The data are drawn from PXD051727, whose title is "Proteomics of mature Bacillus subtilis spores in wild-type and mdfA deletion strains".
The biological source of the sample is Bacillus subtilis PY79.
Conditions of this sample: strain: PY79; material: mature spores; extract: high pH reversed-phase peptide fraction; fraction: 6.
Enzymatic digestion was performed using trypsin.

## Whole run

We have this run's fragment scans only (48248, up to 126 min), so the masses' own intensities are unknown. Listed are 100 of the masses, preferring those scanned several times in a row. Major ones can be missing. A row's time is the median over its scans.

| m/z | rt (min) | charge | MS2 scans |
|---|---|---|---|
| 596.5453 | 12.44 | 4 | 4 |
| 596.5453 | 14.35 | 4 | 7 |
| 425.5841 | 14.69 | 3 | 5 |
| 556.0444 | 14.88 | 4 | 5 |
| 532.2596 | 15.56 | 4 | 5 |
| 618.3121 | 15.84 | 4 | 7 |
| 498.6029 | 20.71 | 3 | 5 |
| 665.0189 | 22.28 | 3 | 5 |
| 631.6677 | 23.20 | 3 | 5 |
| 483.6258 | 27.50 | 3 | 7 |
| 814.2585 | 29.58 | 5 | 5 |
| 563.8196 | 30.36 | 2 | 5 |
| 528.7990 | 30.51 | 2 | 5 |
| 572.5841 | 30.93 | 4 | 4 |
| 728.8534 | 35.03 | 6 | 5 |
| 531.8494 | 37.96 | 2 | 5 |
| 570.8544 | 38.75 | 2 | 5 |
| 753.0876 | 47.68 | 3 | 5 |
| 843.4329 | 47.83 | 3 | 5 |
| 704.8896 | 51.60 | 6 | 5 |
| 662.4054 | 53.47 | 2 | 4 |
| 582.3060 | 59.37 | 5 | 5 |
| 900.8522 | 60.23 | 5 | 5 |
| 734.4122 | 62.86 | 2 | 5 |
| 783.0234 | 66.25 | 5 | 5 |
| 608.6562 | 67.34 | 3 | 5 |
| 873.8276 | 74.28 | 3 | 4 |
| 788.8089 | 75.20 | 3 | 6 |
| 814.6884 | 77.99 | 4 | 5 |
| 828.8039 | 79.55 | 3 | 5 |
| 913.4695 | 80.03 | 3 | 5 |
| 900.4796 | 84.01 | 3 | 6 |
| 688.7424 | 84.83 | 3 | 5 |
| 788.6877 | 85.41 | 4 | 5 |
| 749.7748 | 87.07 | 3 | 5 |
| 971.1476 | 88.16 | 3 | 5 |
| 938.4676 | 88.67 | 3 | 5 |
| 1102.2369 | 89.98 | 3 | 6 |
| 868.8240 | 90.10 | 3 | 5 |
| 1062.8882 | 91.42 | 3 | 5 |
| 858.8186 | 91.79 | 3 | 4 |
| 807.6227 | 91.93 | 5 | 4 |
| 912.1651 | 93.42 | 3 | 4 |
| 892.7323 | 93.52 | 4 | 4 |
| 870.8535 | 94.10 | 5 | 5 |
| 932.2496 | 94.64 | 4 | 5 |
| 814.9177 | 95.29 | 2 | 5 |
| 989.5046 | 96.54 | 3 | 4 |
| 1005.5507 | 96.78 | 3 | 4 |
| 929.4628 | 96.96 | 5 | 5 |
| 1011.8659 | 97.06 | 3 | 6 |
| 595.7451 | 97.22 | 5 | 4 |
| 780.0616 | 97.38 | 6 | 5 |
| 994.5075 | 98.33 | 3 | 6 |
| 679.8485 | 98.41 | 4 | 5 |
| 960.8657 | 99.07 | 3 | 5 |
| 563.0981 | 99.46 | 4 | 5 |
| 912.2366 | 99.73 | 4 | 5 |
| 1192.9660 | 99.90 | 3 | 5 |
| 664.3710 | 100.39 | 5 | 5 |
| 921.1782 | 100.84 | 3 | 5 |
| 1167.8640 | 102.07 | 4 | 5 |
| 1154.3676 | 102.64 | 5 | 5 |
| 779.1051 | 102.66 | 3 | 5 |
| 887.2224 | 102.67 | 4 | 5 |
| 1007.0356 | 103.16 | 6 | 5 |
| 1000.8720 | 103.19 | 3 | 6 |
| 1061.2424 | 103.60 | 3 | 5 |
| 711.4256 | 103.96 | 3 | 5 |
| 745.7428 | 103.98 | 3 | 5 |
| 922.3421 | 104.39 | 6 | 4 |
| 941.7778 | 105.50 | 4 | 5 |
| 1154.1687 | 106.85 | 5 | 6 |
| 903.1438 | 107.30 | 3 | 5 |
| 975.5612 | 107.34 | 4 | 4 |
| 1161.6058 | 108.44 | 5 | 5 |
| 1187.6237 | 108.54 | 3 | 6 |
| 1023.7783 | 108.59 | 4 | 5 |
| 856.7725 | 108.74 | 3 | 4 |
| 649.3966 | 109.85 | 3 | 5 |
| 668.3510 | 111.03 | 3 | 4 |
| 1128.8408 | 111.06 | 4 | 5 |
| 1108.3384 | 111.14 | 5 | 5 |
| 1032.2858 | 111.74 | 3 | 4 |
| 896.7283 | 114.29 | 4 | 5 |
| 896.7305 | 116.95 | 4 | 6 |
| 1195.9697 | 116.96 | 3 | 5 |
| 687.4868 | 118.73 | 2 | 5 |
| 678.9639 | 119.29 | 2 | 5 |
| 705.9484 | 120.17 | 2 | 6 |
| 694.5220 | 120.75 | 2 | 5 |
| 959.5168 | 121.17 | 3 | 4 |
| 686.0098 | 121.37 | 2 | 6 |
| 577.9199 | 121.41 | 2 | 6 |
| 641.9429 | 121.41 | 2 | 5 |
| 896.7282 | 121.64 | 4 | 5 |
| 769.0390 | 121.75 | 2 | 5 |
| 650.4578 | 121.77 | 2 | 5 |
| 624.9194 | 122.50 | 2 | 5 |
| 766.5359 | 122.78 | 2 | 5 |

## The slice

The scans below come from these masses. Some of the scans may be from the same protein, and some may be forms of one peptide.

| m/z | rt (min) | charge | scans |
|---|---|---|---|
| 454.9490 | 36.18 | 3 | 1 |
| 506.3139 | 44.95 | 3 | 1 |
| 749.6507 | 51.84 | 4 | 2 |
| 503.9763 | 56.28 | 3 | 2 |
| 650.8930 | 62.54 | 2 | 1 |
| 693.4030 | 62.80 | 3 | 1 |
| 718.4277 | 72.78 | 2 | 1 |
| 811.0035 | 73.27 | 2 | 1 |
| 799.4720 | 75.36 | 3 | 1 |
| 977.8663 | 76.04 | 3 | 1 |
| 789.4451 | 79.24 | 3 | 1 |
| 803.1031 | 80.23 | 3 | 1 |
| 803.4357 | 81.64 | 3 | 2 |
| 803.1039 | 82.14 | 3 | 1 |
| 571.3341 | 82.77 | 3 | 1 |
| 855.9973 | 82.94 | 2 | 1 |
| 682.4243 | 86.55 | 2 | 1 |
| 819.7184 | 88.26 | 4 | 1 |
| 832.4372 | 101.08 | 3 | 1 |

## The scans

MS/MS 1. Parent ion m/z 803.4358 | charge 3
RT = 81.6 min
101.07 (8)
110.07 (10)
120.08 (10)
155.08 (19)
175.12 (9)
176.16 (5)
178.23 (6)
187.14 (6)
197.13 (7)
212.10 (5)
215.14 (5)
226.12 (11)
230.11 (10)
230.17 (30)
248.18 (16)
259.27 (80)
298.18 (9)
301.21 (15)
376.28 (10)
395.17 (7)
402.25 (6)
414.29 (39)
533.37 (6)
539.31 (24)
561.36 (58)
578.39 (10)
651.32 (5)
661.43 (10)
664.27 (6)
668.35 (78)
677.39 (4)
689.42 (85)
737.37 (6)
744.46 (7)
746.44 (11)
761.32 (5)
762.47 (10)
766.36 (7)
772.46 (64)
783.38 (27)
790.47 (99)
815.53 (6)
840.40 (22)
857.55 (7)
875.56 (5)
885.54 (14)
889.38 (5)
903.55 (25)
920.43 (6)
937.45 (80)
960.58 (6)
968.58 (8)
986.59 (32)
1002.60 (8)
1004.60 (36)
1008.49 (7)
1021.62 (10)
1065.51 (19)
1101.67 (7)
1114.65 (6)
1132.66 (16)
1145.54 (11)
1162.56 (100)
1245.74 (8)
Peptide matches:
1) [TMT6plex]-ALFQTLTQLPGAPGN[Deamidated]EHQVR with an M+1 precursor (prob. 90%)
Peak identities: y1 +R 175.12 | y3 +QV 402.25 | y4 +H 539.31 | y5 +E 668.35 | y6 +N[Deamidated] 783.38 | y7 +G 840.40 | y8 +P 937.45 | y9 +A 1008.49 | y10 +G 1065.51 | y11 +P 1162.56 | b1 +[TMT6plex]-A 301.21 | b2 +L 414.29 | b3 +F 561.36 | b4 +Q 689.42 | b5 +T 790.47 | b6 +L 903.55 | b7 +T 1004.60 | b8 +Q 1132.66 | b9 +L 1245.74 | y5-NH3 651.32 | y6-NH3 766.36 | y8-NH3 920.43 | y11-NH3 1145.54 | b5-H2O 772.46 | b6-H2O 885.54 | b7-H2O 986.59 | b8-H2O 1114.65 | a3 533.37 | a4 661.43 | a5 762.47 | a6 875.56 | int(PG) 155.08 | int(TL-CO) 187.14 | int(TL-H2O) 197.13 | int(QT-H2O) 212.10 | int(TL) 215.14 | int(PGA) 226.12 | int(QT) 230.11 | int(EHQ) 395.17 | int(PGN[Deamidated]EHQ) 664.27 | imm. Q 101.07 | imm. H 110.07 | imm. F 120.08 | intact tag 230.17

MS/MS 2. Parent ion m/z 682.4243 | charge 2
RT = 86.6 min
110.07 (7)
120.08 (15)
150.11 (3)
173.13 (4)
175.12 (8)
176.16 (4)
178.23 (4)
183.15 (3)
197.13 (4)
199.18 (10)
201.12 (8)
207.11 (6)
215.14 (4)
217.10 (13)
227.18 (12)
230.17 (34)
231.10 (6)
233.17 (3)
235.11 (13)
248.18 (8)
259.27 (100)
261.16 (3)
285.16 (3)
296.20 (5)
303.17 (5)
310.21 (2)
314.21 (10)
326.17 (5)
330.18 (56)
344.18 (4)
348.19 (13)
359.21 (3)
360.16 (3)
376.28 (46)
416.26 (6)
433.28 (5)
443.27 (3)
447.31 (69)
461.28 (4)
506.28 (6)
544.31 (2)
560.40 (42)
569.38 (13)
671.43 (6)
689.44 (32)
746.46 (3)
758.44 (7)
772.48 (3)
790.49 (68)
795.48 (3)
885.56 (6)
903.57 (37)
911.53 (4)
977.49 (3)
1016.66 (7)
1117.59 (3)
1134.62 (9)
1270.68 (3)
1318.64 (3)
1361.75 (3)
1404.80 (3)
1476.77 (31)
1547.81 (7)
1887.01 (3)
Peptide matches:
1) FSLLLTEIAK[TMT6plex] (prob. 99%)
Peak identities: y1 +K[TMT6plex] 376.28 | y2 +A 447.31 | y3 +I 560.40 | y4 +E 689.44 | y5 +T 790.49 | y6 +L 903.57 | y7 +L 1016.66 | b2 +FS 235.11 | b3 +L 348.19 | b4 +L 461.28 | y4-H2O 671.43 | y5-H2O 772.48 | y6-H2O 885.56 | b2-H2O 217.10 | b3-H2O 330.18 | b4-H2O 443.27 | a2 207.11 | a4 433.28 | int(SL-CO) 173.13 | int(LT-H2O) 197.13 | int(LL-CO) 199.18 | int(SL) 201.12 | int(LT) 215.14 | int(LL) 227.18 | int(TE) 231.10 | int(SLL-H2O) 296.20 | int(SLL) 314.21 | int(LTE-H2O) 326.17 | int(LTE) 344.18 | imm. F 120.08 | intact tag 230.17

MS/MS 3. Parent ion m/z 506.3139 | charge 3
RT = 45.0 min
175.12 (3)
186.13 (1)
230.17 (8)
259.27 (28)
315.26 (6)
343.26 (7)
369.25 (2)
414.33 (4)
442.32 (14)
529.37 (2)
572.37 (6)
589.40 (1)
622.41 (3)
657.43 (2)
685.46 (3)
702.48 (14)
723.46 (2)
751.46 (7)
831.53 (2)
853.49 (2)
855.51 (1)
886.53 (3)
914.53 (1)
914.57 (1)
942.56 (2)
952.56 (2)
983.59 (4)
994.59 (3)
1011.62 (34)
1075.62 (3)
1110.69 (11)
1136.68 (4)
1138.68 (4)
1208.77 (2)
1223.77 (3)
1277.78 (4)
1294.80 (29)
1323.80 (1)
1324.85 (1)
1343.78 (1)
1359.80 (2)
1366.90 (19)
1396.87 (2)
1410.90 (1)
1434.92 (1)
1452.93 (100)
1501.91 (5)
Peptide matches:
1) [TMT6plex]-IVPM[Oxidation]EIGK[TMT6plex]R (prob. 99%)
Peak identities: y1 +R 175.12 | y3 +GK[TMT6plex] 589.40 | y4 +I 702.48 | y5 +E 831.53 | y7 +PM[Oxidation] 1075.62 | b1 +[TMT6plex]-I 343.26 | b2 +V 442.32 | y3-NH3 572.37 | y4-NH3 685.46 | y6-CH4SO 914.57 | y7-CH4SO 1011.62 | y8-CH4SO 1110.69 | b4-CH4SO 622.41 | b5-CH4SO 751.46 | a1 315.26 | a2 414.33 | intact tag 230.17

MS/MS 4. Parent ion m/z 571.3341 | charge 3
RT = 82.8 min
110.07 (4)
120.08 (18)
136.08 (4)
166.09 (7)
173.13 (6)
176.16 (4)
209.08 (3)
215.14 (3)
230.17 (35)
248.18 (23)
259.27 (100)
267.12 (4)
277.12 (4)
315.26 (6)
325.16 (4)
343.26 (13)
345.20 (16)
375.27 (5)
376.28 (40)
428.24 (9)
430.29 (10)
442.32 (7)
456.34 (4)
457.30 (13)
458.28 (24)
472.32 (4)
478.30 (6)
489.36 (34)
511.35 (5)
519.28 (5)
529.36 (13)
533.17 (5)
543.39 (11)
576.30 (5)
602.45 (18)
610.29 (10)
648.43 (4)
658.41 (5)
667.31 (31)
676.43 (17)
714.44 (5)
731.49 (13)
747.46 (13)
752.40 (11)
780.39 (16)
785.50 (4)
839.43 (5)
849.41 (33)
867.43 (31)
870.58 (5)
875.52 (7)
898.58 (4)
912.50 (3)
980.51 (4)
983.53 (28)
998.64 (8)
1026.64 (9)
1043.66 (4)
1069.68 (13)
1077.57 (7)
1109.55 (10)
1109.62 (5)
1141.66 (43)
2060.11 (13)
Peptide matches:
1) [TMT6plex]-YGC[Carbamidomethyl]GLSIELLK[TMT6plex] with an M+1 precursor (prob. 99%)
Peak identities: y1 +K[TMT6plex] 376.28 | y2 +L 489.36 | y3 +L 602.45 | y4 +E 731.49 | b3 +[TMT6plex]-YGC[Carbamidomethyl] 610.29 | b4 +G 667.31 | b5 +L 780.39 | b6 +S 867.43 | b7 +I 980.51 | b8 +E 1109.55 | y6-H2O(2+) 457.30 | b6-H2O 849.41 | a5 752.40 | a6 839.43 | imm. Y 136.08 | intact tag 230.17

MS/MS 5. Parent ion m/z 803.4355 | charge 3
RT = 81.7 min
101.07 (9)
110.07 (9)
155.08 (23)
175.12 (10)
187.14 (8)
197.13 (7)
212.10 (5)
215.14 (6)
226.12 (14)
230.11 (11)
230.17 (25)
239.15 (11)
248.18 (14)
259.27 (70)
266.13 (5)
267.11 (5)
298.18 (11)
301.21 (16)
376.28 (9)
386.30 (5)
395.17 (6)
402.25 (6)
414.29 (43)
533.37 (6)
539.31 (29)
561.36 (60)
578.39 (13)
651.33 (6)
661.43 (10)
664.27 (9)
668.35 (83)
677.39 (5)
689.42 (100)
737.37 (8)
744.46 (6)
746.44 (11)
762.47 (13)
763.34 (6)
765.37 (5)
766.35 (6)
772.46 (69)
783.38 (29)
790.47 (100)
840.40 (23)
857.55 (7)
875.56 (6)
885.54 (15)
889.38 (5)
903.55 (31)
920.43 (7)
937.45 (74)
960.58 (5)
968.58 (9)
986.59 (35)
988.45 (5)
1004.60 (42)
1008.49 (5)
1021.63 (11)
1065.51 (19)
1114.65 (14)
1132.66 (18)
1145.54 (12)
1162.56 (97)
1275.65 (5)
Peptide matches:
1) [TMT6plex]-ALFQTLTQLPGAPGN[Deamidated]EHQVR with an M+1 precursor (prob. 90%)
Peak identities: y1 +R 175.12 | y3 +QV 402.25 | y4 +H 539.31 | y5 +E 668.35 | y6 +N[Deamidated] 783.38 | y7 +G 840.40 | y8 +P 937.45 | y9 +A 1008.49 | y10 +G 1065.51 | y11 +P 1162.56 | y12 +L 1275.65 | b1 +[TMT6plex]-A 301.21 | b2 +L 414.29 | b3 +F 561.36 | b4 +Q 689.42 | b5 +T 790.47 | b6 +L 903.55 | b7 +T 1004.60 | b8 +Q 1132.66 | y5-NH3 651.33 | y6-H2O 765.37 | y6-NH3 766.35 | y8-NH3 920.43 | y11-NH3 1145.54 | b5-H2O 772.46 | b6-H2O 885.54 | b7-H2O 986.59 | b8-H2O 1114.65 | a2 386.30 | a3 533.37 | a4 661.43 | a5 762.47 | a6 875.56 | int(PG) 155.08 | int(TL-CO) 187.14 | int(TL-H2O) 197.13 | int(QT-H2O) 212.10 | int(TL) 215.14 | int(PGA) 226.12 | int(QT) 230.11 | int(HQ) 266.13 | int(EH) 267.11 | int(EHQ) 395.17 | int(PGN[Deamidated]EHQ) 664.27 | imm. Q 101.07 | imm. H 110.07 | intact tag 230.17

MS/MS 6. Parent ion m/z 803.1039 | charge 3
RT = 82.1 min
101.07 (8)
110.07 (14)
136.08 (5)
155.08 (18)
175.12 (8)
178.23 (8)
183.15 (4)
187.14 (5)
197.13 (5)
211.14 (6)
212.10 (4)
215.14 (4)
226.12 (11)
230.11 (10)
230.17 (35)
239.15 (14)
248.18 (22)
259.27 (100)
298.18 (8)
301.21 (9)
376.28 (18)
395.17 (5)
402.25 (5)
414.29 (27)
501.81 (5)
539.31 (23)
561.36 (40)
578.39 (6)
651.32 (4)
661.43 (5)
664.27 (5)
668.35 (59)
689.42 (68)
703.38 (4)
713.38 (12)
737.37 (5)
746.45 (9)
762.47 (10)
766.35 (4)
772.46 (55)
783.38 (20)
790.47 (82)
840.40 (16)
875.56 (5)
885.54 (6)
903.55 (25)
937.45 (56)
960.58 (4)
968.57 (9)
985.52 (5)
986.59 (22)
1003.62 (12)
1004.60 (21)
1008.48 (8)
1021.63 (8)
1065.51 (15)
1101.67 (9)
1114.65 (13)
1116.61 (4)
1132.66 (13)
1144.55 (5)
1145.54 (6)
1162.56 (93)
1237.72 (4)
Peptide matches:
1) [TMT6plex]-ALFQTLTQLPGAPGN[Deamidated]EHQVR (prob. 99%)
Peak identities: y1 +R 175.12 | y3 +QV 402.25 | y4 +H 539.31 | y5 +E 668.35 | y6 +N[Deamidated] 783.38 | y7 +G 840.40 | y8 +P 937.45 | y9 +A 1008.48 | y10 +G 1065.51 | y11 +P 1162.56 | b1 +[TMT6plex]-A 301.21 | b2 +L 414.29 | b3 +F 561.36 | b4 +Q 689.42 | b5 +T 790.47 | b6 +L 903.55 | b7 +T 1004.60 | b8 +Q 1132.66 | y5-NH3 651.32 | y6-NH3 766.35 | y11-H2O 1144.55 | y11-NH3 1145.54 | b5-H2O 772.46 | b6-H2O 885.54 | b7-H2O 986.59 | b8-H2O 1114.65 | a4 661.43 | a5 762.47 | a6 875.56 | int(PG) 155.08 | int(LP-CO) 183.15 | int(TL-CO) 187.14 | int(TL-H2O) 197.13 | int(LP) 211.14 | int(QT-H2O) 212.10 | int(TL) 215.14 | int(PGA) 226.12 | int(QT) 230.11 | int(EHQ) 395.17 | int(PGN[Deamidated]EHQ) 664.27 | imm. Q 101.07 | imm. H 110.07 | intact tag 230.17

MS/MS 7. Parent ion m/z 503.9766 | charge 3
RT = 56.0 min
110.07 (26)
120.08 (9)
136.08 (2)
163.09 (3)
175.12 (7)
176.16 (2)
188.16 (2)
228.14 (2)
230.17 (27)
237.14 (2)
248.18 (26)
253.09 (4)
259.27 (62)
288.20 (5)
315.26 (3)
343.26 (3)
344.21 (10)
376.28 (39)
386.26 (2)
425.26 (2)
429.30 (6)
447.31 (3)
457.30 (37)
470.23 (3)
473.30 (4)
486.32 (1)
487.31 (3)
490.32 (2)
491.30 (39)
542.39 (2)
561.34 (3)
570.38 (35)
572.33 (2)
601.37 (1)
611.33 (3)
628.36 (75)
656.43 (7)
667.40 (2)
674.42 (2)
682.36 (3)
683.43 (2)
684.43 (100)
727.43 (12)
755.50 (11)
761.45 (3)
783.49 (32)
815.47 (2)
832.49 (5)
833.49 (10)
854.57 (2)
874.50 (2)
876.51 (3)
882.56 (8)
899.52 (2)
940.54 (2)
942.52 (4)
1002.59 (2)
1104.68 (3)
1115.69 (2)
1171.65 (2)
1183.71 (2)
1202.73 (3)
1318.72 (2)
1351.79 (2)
Peptide matches:
1) [TMT6plex]-NLLNVVHDK[TMT6plex] (prob. 99%)
Peak identities: y1 +K[TMT6plex] 376.28 | y2 +D 491.30 | y3 +H 628.36 | y4 +V 727.43 | y6 +NV 940.54 | b1 +[TMT6plex]-N 344.21 | b2 +L 457.30 | b3 +L 570.38 | b4 +N 684.43 | b5 +V 783.49 | b6 +V 882.56 | y2-H2O 473.30 | b4-NH3 667.40 | b7-NH3 1002.59 | a2 429.30 | a3 542.39 | a4 656.43 | a5 755.50 | a6 854.57 | int(LN) 228.14 | int(VH) 237.14 | int(HD) 253.09 | imm. H 110.07 | intact tag 230.17

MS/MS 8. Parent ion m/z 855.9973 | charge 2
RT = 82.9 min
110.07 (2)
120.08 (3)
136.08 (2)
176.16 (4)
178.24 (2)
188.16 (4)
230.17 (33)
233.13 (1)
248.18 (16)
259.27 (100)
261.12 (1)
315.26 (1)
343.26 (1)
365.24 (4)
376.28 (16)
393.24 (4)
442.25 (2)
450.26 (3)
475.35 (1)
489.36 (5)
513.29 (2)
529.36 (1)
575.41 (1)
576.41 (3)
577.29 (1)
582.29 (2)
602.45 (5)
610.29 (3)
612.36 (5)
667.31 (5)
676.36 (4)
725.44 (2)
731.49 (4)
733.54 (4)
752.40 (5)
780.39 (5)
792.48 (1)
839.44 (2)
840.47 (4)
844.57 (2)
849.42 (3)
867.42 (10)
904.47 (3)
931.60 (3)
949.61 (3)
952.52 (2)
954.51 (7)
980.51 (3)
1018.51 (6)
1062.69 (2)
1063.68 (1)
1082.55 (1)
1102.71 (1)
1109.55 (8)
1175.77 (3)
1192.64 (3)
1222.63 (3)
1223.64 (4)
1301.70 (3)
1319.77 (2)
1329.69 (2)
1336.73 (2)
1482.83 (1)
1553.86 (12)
Peptide matches:
1) [TMT6plex]-YGC[Carbamidomethyl]GLSIELLK[TMT6plex] (prob. 99%)
Peak identities: y1 +K[TMT6plex] 376.28 | y2 +L 489.36 | y3 +L 602.45 | y4 +E 731.49 | y5 +I 844.57 | y6 +S 931.60 | b1 +[TMT6plex]-Y 393.24 | b2 +G 450.26 | b3 +C[Carbamidomethyl] 610.29 | b4 +G 667.31 | b5 +L 780.39 | b6 +S 867.42 | b7 +I 980.51 | b8 +E 1109.55 | b9 +L 1222.63 | b6-H2O 849.42 | a1 365.24 | a3 582.29 | a5 752.40 | a6 839.44 | a7 952.52 | imm. Y 136.08 | intact tag 230.17 | b9 13C 1223.64
Looks chimeric with: [TMT6plex]-M[Oxidation]EAVLDNPYILITDK[TMT6plex]K[TMT6plex], 3+, precursor 856.16. Ions: b3 577.29 | b4 676.36 | y2 733.54 | b6 904.47 | y4 949.61 | b7 1018.51 | y5 1062.69 | y6 1175.77

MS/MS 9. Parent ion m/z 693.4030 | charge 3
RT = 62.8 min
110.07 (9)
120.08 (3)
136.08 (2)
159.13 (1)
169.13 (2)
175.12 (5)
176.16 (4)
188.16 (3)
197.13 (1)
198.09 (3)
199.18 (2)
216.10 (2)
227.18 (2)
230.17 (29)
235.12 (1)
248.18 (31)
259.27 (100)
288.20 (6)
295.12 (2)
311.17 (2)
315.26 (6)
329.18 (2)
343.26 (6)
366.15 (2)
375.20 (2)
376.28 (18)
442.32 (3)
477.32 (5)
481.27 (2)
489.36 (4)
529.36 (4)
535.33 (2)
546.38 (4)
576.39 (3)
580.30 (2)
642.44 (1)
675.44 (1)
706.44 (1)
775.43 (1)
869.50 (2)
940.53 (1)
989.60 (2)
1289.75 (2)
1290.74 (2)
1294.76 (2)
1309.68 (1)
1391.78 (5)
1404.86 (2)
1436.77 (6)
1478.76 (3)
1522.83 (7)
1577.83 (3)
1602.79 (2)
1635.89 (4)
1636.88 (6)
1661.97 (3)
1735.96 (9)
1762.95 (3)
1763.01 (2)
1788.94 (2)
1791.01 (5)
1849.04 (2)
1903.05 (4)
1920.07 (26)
Peptide matches:
1) [TMT6plex]-IVSLGGGSFK[TMT6plex]QEEIR (prob. 99%)
Peak identities: y1 +R 175.12 | y2 +I 288.20 | y11 1436.77 | y12(2+) +L 775.43 | y13 +S 1636.88 | y14 +V 1735.96 | b1 +[TMT6plex]-I 343.26 | b2 +V 442.32 | b3 +S 529.36 | b4 +L 642.44 | b10 1404.86 | b12 +QE 1661.97 | b13 +E 1791.01 | a1 315.26 | a13 1763.01 | imm. F 120.08 | intact tag 230.17

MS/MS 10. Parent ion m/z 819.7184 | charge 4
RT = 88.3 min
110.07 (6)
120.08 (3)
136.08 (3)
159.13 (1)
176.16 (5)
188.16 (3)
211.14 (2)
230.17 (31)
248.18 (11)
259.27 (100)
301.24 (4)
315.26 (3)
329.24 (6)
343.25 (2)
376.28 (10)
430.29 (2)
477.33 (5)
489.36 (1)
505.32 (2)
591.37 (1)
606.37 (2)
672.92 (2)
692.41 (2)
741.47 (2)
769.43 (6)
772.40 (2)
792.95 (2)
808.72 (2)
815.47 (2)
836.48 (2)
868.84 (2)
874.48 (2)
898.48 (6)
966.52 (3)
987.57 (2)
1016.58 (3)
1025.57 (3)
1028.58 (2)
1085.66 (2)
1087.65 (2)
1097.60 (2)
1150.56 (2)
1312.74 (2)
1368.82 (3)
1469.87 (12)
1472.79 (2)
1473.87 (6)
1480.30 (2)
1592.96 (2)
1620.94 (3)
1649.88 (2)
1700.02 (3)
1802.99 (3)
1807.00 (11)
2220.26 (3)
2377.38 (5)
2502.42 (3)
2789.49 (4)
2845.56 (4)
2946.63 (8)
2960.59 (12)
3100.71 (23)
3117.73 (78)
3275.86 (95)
Peptide matches:
1) [TMT6plex]-VTNQTTLK[TMT6plex]EFADTLK[TMT6plex]EYETK[TMT6plex] (prob. 99%)
Peak identities: y1 +K[TMT6plex] 376.28 | y2 +T 477.33 | y3 +E 606.37 | y4 +Y 769.43 | y5 +E 898.48 | y7 +LK[TMT6plex] 1368.82 | y8 +T 1469.87 | y9(2+) +D 792.95 | y11 +FA 1802.99 | y12(2+) +E 966.52 | y16(3+) 868.84 | b1 +[TMT6plex]-V 329.24 | b2 +T 430.29 | b6 874.48 | b7 +L 987.57 | b8(2+) +K[TMT6plex] 672.92 | b9 +E 1473.87 | b10 +F 1620.94 | b12 +AD 1807.00 | b16(3+) 836.48 | a1 301.24 | precursor-NH3(4+) 815.47 | precursor 3275.86 | imm. F 120.08 | imm. Y 136.08 | intact tag 230.17

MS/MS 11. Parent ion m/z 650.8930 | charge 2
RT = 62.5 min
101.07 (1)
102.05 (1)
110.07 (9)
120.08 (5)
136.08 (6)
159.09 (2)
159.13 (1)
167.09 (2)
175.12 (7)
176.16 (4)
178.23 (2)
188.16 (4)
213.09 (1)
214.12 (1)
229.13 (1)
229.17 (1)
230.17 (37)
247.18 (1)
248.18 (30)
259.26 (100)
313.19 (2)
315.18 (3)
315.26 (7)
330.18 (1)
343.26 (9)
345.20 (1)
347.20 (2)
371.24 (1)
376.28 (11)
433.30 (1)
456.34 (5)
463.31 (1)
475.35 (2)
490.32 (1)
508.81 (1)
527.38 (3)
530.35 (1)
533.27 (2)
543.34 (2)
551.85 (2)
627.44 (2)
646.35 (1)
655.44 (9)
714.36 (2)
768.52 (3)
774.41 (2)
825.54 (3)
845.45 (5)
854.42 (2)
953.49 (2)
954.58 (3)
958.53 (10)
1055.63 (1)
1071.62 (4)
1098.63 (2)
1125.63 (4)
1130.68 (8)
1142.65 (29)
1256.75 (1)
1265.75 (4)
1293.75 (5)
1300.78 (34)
Peptide matches:
1) [TMT6plex]-LLAQLGETAR (prob. 99%)
Peak identities: y1 +R 175.12 | y3 +TA 347.20 | y5 +GE 533.27 | y6 +L 646.35 | y7 +Q 774.41 | y8 +A 845.45 | y9 +L 958.53 | b1 +[TMT6plex]-L 343.26 | b2 +L 456.34 | b3 +A 527.38 | b4 +Q 655.44 | b5 +L 768.52 | b6 +G 825.54 | b7 +E 954.58 | b8 +T 1055.63 | y2-NH3 229.13 | y3-NH3 330.18 | a1 315.26 | a4 627.44 | precursor 1300.78 | imm. Q 101.07 | imm. E 102.05 | intact tag 230.17

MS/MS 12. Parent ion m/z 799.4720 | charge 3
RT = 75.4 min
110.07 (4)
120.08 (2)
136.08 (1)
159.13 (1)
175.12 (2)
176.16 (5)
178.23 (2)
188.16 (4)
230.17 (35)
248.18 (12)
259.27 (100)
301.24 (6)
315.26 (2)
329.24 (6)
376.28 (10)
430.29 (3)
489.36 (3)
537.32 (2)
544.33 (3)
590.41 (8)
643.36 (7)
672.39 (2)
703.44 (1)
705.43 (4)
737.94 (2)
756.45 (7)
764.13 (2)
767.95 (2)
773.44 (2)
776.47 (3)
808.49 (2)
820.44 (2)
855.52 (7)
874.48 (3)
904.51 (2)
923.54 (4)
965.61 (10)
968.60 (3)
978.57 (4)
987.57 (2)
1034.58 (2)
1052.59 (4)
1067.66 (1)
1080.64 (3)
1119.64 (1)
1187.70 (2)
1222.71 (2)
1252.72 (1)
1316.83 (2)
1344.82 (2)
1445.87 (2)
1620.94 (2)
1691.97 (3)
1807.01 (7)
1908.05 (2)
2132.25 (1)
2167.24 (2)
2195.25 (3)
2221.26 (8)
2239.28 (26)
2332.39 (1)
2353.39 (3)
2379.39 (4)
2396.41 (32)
Compared with scan 10, the neutral mass is about 879.45 Da lighter. Recurring here: scan 10's b1, b2, b6, b7, b10, b12 and y1. Shifted by that mass: that scan's y7 to 489.36 (y2 here), y8 to 590.41 (y3 here), y11 to 923.54 (y6 here).
Peptide matches:
1) [TMT6plex]-VTNQTTLK[TMT6plex]EFADTLK[TMT6plex] (prob. 99%)
Peak identities: y1 +K[TMT6plex] 376.28 | y2 +L 489.36 | y3 +T 590.41 | y4 +D 705.43 | y5 +A 776.47 | y6 +F 923.54 | y7 +E 1052.59 | b1 +[TMT6plex]-V 329.24 | b2 +T 430.29 | b3 +N 544.33 | b4 +Q 672.39 | b5 +T 773.44 | b6 +T 874.48 | b7 +L 987.57 | b8 +K[TMT6plex] 1344.82 | b10 +EF 1620.94 | b11 +A 1691.97 | b12 +D 1807.01 | b13 +T 1908.05 | a1 301.24 | a8 1316.83 | precursor 2396.41 | imm. F 120.08 | intact tag 230.17

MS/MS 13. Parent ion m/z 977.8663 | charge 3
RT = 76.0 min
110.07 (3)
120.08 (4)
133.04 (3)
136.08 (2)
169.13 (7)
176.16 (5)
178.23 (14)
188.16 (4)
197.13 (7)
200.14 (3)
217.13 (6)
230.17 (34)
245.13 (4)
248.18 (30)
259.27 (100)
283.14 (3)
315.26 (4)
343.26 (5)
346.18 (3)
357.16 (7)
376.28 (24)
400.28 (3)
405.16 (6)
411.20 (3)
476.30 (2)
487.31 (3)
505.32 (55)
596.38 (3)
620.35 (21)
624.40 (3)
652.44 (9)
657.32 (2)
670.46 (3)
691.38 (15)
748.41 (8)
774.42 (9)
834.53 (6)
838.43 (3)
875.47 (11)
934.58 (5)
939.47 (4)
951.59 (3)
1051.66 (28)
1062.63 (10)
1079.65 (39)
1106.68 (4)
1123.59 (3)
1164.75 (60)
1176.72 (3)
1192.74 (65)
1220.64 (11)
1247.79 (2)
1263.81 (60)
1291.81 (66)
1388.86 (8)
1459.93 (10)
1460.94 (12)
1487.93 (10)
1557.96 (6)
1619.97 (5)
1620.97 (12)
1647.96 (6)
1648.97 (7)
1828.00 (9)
Peptide matches:
1) [TMT6plex]-IGIRPGQQIVPVC[Carbamidomethyl]PFTTM[Oxidation]AN[Deamidated]EK[TMT6plex] (prob. 99%)
Peak identities: y1 +K[TMT6plex] 376.28 | y2 +E 505.32 | y3 +N[Deamidated] 620.35 | y4 +A 691.38 | y5 +M[Oxidation] 838.43 | y6 +T 939.47 | b1 +[TMT6plex]-I 343.26 | b2 +G 400.28 | b7 951.59 | b7(2+) 476.30 | b8 +Q 1079.65 | b9 +I 1192.74 | b10 +V 1291.81 | b11 +P 1388.86 | b12 +V 1487.93 | b13 +C[Carbamidomethyl] 1647.96 | y2-H2O 487.31 | y5-CH4SO 774.42 | y5-NH3(2+) 411.20 | y6-CH4SO 875.47 | y8-CH4SO 1123.59 | y9-CH4SO 1220.64 | b4-NH3 652.44 | b7-NH3 934.58 | b8-NH3 1062.63 | a1 315.26 | a8 1051.66 | a9 1164.75 | a10 1263.81 | a12 1459.93 | a13 1619.97 | int(VP-CO) 169.13 | int(VP) 197.13 | int(PF-CO) 217.13 | int(PF) 245.13 | int(PGQ) 283.14 | int(PFT) 346.18 | int(PVC[Carbamidomethyl]) 357.16 | int(C[Carbamidomethyl]PF) 405.16 | imm. F 120.08 | imm. C(cam) 133.04 | intact tag 230.17 | a12 13C 1460.94 | b13 13C 1648.97

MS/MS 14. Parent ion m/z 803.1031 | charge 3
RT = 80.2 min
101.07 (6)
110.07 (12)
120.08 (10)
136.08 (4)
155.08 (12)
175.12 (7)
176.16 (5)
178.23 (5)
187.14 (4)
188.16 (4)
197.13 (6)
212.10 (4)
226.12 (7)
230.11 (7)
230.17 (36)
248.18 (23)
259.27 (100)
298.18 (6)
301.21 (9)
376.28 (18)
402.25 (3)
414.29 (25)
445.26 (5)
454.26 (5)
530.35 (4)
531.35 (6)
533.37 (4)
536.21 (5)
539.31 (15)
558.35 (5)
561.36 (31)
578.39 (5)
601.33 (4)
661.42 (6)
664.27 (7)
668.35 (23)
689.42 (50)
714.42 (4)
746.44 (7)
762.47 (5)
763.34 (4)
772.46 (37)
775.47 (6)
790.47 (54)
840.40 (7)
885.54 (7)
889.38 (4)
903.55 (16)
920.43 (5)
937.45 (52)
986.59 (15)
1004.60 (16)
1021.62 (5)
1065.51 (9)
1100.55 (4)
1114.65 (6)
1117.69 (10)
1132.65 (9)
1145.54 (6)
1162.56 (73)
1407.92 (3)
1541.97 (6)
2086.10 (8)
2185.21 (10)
The same precursor as scan 6, but 2 min earlier. The peaks in common include scan 6's y1, y3, y4, y5, y7, y8, y10 and y11.
Peptide matches:
1) [TMT6plex]-ALFQTLTQLPGAPGN[Deamidated]EHQVR (prob. 98%)
Peak identities: y1 +R 175.12 | y3 +QV 402.25 | y4 +H 539.31 | y5 +E 668.35 | y7 +GN[Deamidated] 840.40 | y8 +P 937.45 | y10 +GA 1065.51 | y11 +P 1162.56 | b1 +[TMT6plex]-A 301.21 | b2 +L 414.29 | b3 +F 561.36 | b4 +Q 689.42 | b5 +T 790.47 | b6 +L 903.55 | b7 +T 1004.60 | b8 +Q 1132.65 | y8-NH3 920.43 | y11-NH3 1145.54 | b5-H2O 772.46 | b6-H2O 885.54 | b7-H2O 986.59 | b8-H2O 1114.65 | a3 533.37 | a4 661.42 | a5 762.47 | int(PG) 155.08 | int(QT-H2O) 212.10 | int(PGA) 226.12 | int(QT) 230.11 | int(PGN[Deamidated]EH) 536.21 | int(PGN[Deamidated]EHQ) 664.27 | imm. Q 101.07 | imm. H 110.07 | imm. F 120.08 | intact tag 230.17

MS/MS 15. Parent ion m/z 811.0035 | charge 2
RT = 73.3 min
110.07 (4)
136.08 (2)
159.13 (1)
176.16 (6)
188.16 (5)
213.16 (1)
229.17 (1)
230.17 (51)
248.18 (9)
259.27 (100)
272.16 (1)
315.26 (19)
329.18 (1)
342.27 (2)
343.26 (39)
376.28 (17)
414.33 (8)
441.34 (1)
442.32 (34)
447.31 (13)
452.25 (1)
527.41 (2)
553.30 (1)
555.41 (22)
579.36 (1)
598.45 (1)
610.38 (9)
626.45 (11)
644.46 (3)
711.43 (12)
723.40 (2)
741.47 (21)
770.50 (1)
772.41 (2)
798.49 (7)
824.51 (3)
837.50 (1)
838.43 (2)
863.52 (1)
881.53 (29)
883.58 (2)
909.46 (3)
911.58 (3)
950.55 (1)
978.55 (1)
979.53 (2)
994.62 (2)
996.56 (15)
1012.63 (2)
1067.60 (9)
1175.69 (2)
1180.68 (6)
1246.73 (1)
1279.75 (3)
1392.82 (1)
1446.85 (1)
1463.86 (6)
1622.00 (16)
Peptide matches: not identified
A peptide near this m/z would explain some peaks: [TMT6plex]-LVLADGITYAK[TMT6plex], 2+, precursor 811.50. Ions: y1 376.28 | b2 442.32 | y2 447.31 | b3 555.41 | y3 610.38 | b4 626.45 | y4 711.43 | b5 741.47 | b6 798.49 | y5 824.51 | y6 881.53 | b7 911.58 | y7 996.56 | b8 1012.63 | y8 1067.60 | b9 1175.69 | y9 1180.68 | b10 1246.73 | y10 1279.75

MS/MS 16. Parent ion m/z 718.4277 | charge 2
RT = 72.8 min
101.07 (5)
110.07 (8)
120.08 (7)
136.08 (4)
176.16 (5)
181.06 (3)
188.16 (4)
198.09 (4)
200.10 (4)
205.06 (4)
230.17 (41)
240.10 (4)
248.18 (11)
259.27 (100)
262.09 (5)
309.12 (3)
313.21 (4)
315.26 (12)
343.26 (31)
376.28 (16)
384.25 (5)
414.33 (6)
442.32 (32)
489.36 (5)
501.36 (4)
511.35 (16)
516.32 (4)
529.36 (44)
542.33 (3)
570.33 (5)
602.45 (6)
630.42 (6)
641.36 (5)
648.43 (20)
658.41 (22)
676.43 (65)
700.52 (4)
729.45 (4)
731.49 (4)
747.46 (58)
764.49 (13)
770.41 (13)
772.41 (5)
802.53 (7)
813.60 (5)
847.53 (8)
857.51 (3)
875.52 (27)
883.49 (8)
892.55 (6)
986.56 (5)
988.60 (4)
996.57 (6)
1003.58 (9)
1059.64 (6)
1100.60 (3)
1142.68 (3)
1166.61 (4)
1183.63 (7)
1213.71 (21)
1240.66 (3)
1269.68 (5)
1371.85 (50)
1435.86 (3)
Peptide matches:
1) [TMT6plex]-M[Oxidation]AWAELIK[TMT6plex] (prob. 90%)
Peak identities: y1 +K[TMT6plex] 376.28 | y2 +I 489.36 | y3 +L 602.45 | y4 +E 731.49 | y5 +A 802.53 | y6 +W 988.60 | y7 +A 1059.64 | b2-CH4SO 384.25 | b3-CH4SO 570.33 | b4-CH4SO 641.36 | b5-CH4SO 770.41 | b6-CH4SO 883.49 | b7-CH4SO 996.57 | intact tag 230.17

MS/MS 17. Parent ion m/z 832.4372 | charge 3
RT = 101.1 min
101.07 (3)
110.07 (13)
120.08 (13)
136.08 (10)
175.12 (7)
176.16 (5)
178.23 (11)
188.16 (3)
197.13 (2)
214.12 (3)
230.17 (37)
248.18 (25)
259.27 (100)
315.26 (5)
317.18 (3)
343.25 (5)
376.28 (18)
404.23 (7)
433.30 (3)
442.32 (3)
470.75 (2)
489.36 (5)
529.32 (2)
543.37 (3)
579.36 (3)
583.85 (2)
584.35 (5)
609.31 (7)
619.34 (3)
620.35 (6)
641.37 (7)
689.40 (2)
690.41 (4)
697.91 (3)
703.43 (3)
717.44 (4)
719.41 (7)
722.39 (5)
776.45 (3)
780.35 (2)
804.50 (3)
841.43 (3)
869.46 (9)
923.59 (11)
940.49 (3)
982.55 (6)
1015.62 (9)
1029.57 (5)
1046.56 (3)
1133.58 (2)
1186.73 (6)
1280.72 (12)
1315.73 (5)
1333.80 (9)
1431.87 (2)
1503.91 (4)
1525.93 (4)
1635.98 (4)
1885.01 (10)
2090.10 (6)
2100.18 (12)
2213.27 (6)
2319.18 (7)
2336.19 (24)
Peptide matches: unknown

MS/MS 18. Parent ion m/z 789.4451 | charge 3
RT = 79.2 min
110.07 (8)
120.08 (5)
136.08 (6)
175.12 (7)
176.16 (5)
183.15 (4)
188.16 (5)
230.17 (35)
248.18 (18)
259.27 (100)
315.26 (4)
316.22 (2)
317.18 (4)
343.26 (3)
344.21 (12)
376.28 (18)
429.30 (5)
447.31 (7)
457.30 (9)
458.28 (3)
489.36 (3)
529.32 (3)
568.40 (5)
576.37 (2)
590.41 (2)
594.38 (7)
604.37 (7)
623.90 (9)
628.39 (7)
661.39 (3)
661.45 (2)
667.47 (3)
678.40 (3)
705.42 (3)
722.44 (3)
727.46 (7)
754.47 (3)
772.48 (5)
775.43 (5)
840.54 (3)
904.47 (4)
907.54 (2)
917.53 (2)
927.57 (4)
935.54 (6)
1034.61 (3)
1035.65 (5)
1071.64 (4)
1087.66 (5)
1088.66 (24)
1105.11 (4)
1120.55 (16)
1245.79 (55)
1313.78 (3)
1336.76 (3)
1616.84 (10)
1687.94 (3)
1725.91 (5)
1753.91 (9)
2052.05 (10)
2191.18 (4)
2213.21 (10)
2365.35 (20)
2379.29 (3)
Peptide matches:
1) [TMT6plex]-NLFGNETDPIK[TMT6plex]VIQYR with an M+1 precursor (prob. 99%)
Peak identities: y1 +R 175.12 | y5 678.40 | y6 +K[TMT6plex] 1035.65 | y8 +PI 1245.79 | b1 +[TMT6plex]-N 344.21 | b2 +L 457.30 | b3 +F 604.37 | b4 +G 661.39 | b5 +N 775.43 | b6 +E 904.47 | b8 +TD 1120.55 | b11 +PIK[TMT6plex] 1687.94 | a1 316.22 | a2 429.30 | a3 576.37 | precursor 2365.35 | int(PIK[TMT6plex]) 568.40 | int(PIK[TMT6plex]V) 667.47 | imm. F 120.08 | imm. Y 136.08 | intact tag 230.17

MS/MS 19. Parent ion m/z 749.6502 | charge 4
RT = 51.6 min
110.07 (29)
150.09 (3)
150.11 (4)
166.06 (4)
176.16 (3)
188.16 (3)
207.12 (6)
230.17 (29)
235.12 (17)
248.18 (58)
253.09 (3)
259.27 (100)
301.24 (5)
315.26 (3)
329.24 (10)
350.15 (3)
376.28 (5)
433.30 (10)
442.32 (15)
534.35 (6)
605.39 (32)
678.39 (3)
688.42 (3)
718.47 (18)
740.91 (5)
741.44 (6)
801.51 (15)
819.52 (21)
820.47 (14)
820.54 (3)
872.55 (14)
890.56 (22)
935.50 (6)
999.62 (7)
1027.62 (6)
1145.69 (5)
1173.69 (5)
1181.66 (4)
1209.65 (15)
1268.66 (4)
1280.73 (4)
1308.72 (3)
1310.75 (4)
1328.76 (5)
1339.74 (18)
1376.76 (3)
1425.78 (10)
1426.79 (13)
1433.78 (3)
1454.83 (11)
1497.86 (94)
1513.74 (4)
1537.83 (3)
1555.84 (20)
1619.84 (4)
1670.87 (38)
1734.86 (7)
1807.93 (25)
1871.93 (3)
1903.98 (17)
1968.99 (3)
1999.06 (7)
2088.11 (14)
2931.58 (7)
Peptide matches: none found

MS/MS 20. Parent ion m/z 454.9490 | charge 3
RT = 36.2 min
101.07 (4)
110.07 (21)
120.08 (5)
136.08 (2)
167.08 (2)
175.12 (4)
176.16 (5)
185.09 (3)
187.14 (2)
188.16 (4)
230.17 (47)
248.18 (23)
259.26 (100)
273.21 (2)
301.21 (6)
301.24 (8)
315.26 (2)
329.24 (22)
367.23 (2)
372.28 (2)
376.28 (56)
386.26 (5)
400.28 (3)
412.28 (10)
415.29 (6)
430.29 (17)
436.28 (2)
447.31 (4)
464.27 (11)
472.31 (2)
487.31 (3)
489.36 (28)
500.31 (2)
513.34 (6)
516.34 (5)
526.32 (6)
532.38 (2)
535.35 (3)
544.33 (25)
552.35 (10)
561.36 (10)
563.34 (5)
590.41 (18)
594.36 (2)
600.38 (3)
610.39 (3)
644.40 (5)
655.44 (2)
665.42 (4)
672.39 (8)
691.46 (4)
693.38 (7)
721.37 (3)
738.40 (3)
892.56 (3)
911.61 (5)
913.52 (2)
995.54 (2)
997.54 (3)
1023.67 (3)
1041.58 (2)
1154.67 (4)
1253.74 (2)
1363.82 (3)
Compared with scan 12, the neutral mass is about 1033.57 Da lighter. The peaks in common include scan 12's b1, b2, b3, b4, y1, y2 and y3.
Peptide matches:
1) [TMT6plex]-VTNQTTLK[TMT6plex] (prob. 99%)
Peak identities: y1 +K[TMT6plex] 376.28 | y2 +L 489.36 | y3 +T 590.41 | y4 +T 691.46 | b1 +[TMT6plex]-V 329.24 | b2 +T 430.29 | b3 +N 544.33 | b4 +Q 672.39 | b2-H2O 412.28 | b3-H2O 526.32 | a1 301.24 | a3 516.34 | a4 644.40 | imm. Q 101.07 | intact tag 230.17

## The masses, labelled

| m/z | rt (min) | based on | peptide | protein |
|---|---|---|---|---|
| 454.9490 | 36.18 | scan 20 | [TMT6plex]-VTNQTTLK[TMT6plex] | ykaA |
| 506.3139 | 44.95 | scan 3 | [TMT6plex]-IVPM[Oxidation]EIGK[TMT6plex]R | yugF |
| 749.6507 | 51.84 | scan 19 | unlabelled | - |
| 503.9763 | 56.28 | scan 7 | [TMT6plex]-NLLNVVHDK[TMT6plex] | yugF |
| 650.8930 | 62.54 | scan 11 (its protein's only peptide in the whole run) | [TMT6plex]-LLAQLGETAR | ecsC (rests on one peptide) |
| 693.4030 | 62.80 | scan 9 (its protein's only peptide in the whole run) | [TMT6plex]-IVSLGGGSFK[TMT6plex]QEEIR | aroK (rests on one peptide) |
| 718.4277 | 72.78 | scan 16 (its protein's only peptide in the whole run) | [TMT6plex]-M[Oxidation]AWAELIK[TMT6plex] | yhfF (rests on one peptide) |
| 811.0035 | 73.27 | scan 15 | unlabelled | - |
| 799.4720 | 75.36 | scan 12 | [TMT6plex]-VTNQTTLK[TMT6plex]EFADTLK[TMT6plex] | ykaA |
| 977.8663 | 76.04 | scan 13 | [TMT6plex]-IGIRPGQQIVPVC[Carbamidomethyl]PFTTM[Oxidation]AN[Deamidated]EK[TMT6plex] | ytoP |
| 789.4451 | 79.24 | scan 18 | [TMT6plex]-NLFGNETDPIK[TMT6plex]VIQYR with an M+1 precursor | ykaA |
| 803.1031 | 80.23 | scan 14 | [TMT6plex]-ALFQTLTQLPGAPGN[Deamidated]EHQVR | ytoP |
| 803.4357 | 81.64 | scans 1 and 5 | [TMT6plex]-ALFQTLTQLPGAPGN[Deamidated]EHQVR with an M+1 precursor | ytoP |
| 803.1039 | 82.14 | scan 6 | [TMT6plex]-ALFQTLTQLPGAPGN[Deamidated]EHQVR | ytoP |
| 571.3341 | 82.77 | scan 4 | [TMT6plex]-YGC[Carbamidomethyl]GLSIELLK[TMT6plex] with an M+1 precursor | ytoP |
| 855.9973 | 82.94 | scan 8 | [TMT6plex]-YGC[Carbamidomethyl]GLSIELLK[TMT6plex] | ytoP |
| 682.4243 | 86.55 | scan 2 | FSLLLTEIAK[TMT6plex] | ykaA |
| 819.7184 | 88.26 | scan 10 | [TMT6plex]-VTNQTTLK[TMT6plex]EFADTLK[TMT6plex]EYETK[TMT6plex] | ykaA |
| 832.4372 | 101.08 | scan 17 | unlabelled | - |

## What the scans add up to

- Scans 1, 4, 5, 6, 8, 13 and 14: 3 peptides of Putative aminopeptidase YtoP (ytoP, O34924). These scans cover residues 7-26, 151-172 and 183-193 of its 357 residues.
- Scans 2, 10, 12, 18 and 20: 5 peptides of UPF0111 protein YkaA (ykaA, O34454). These scans cover residues 9-18, 32-51 and 162-177 of its 205 residues.
- Scans 3 and 7: 2 peptides of Uncharacterized hydrolase YugF (yugF, O05235). These scans cover residues 163-171 and 228-236 of its 273 residues.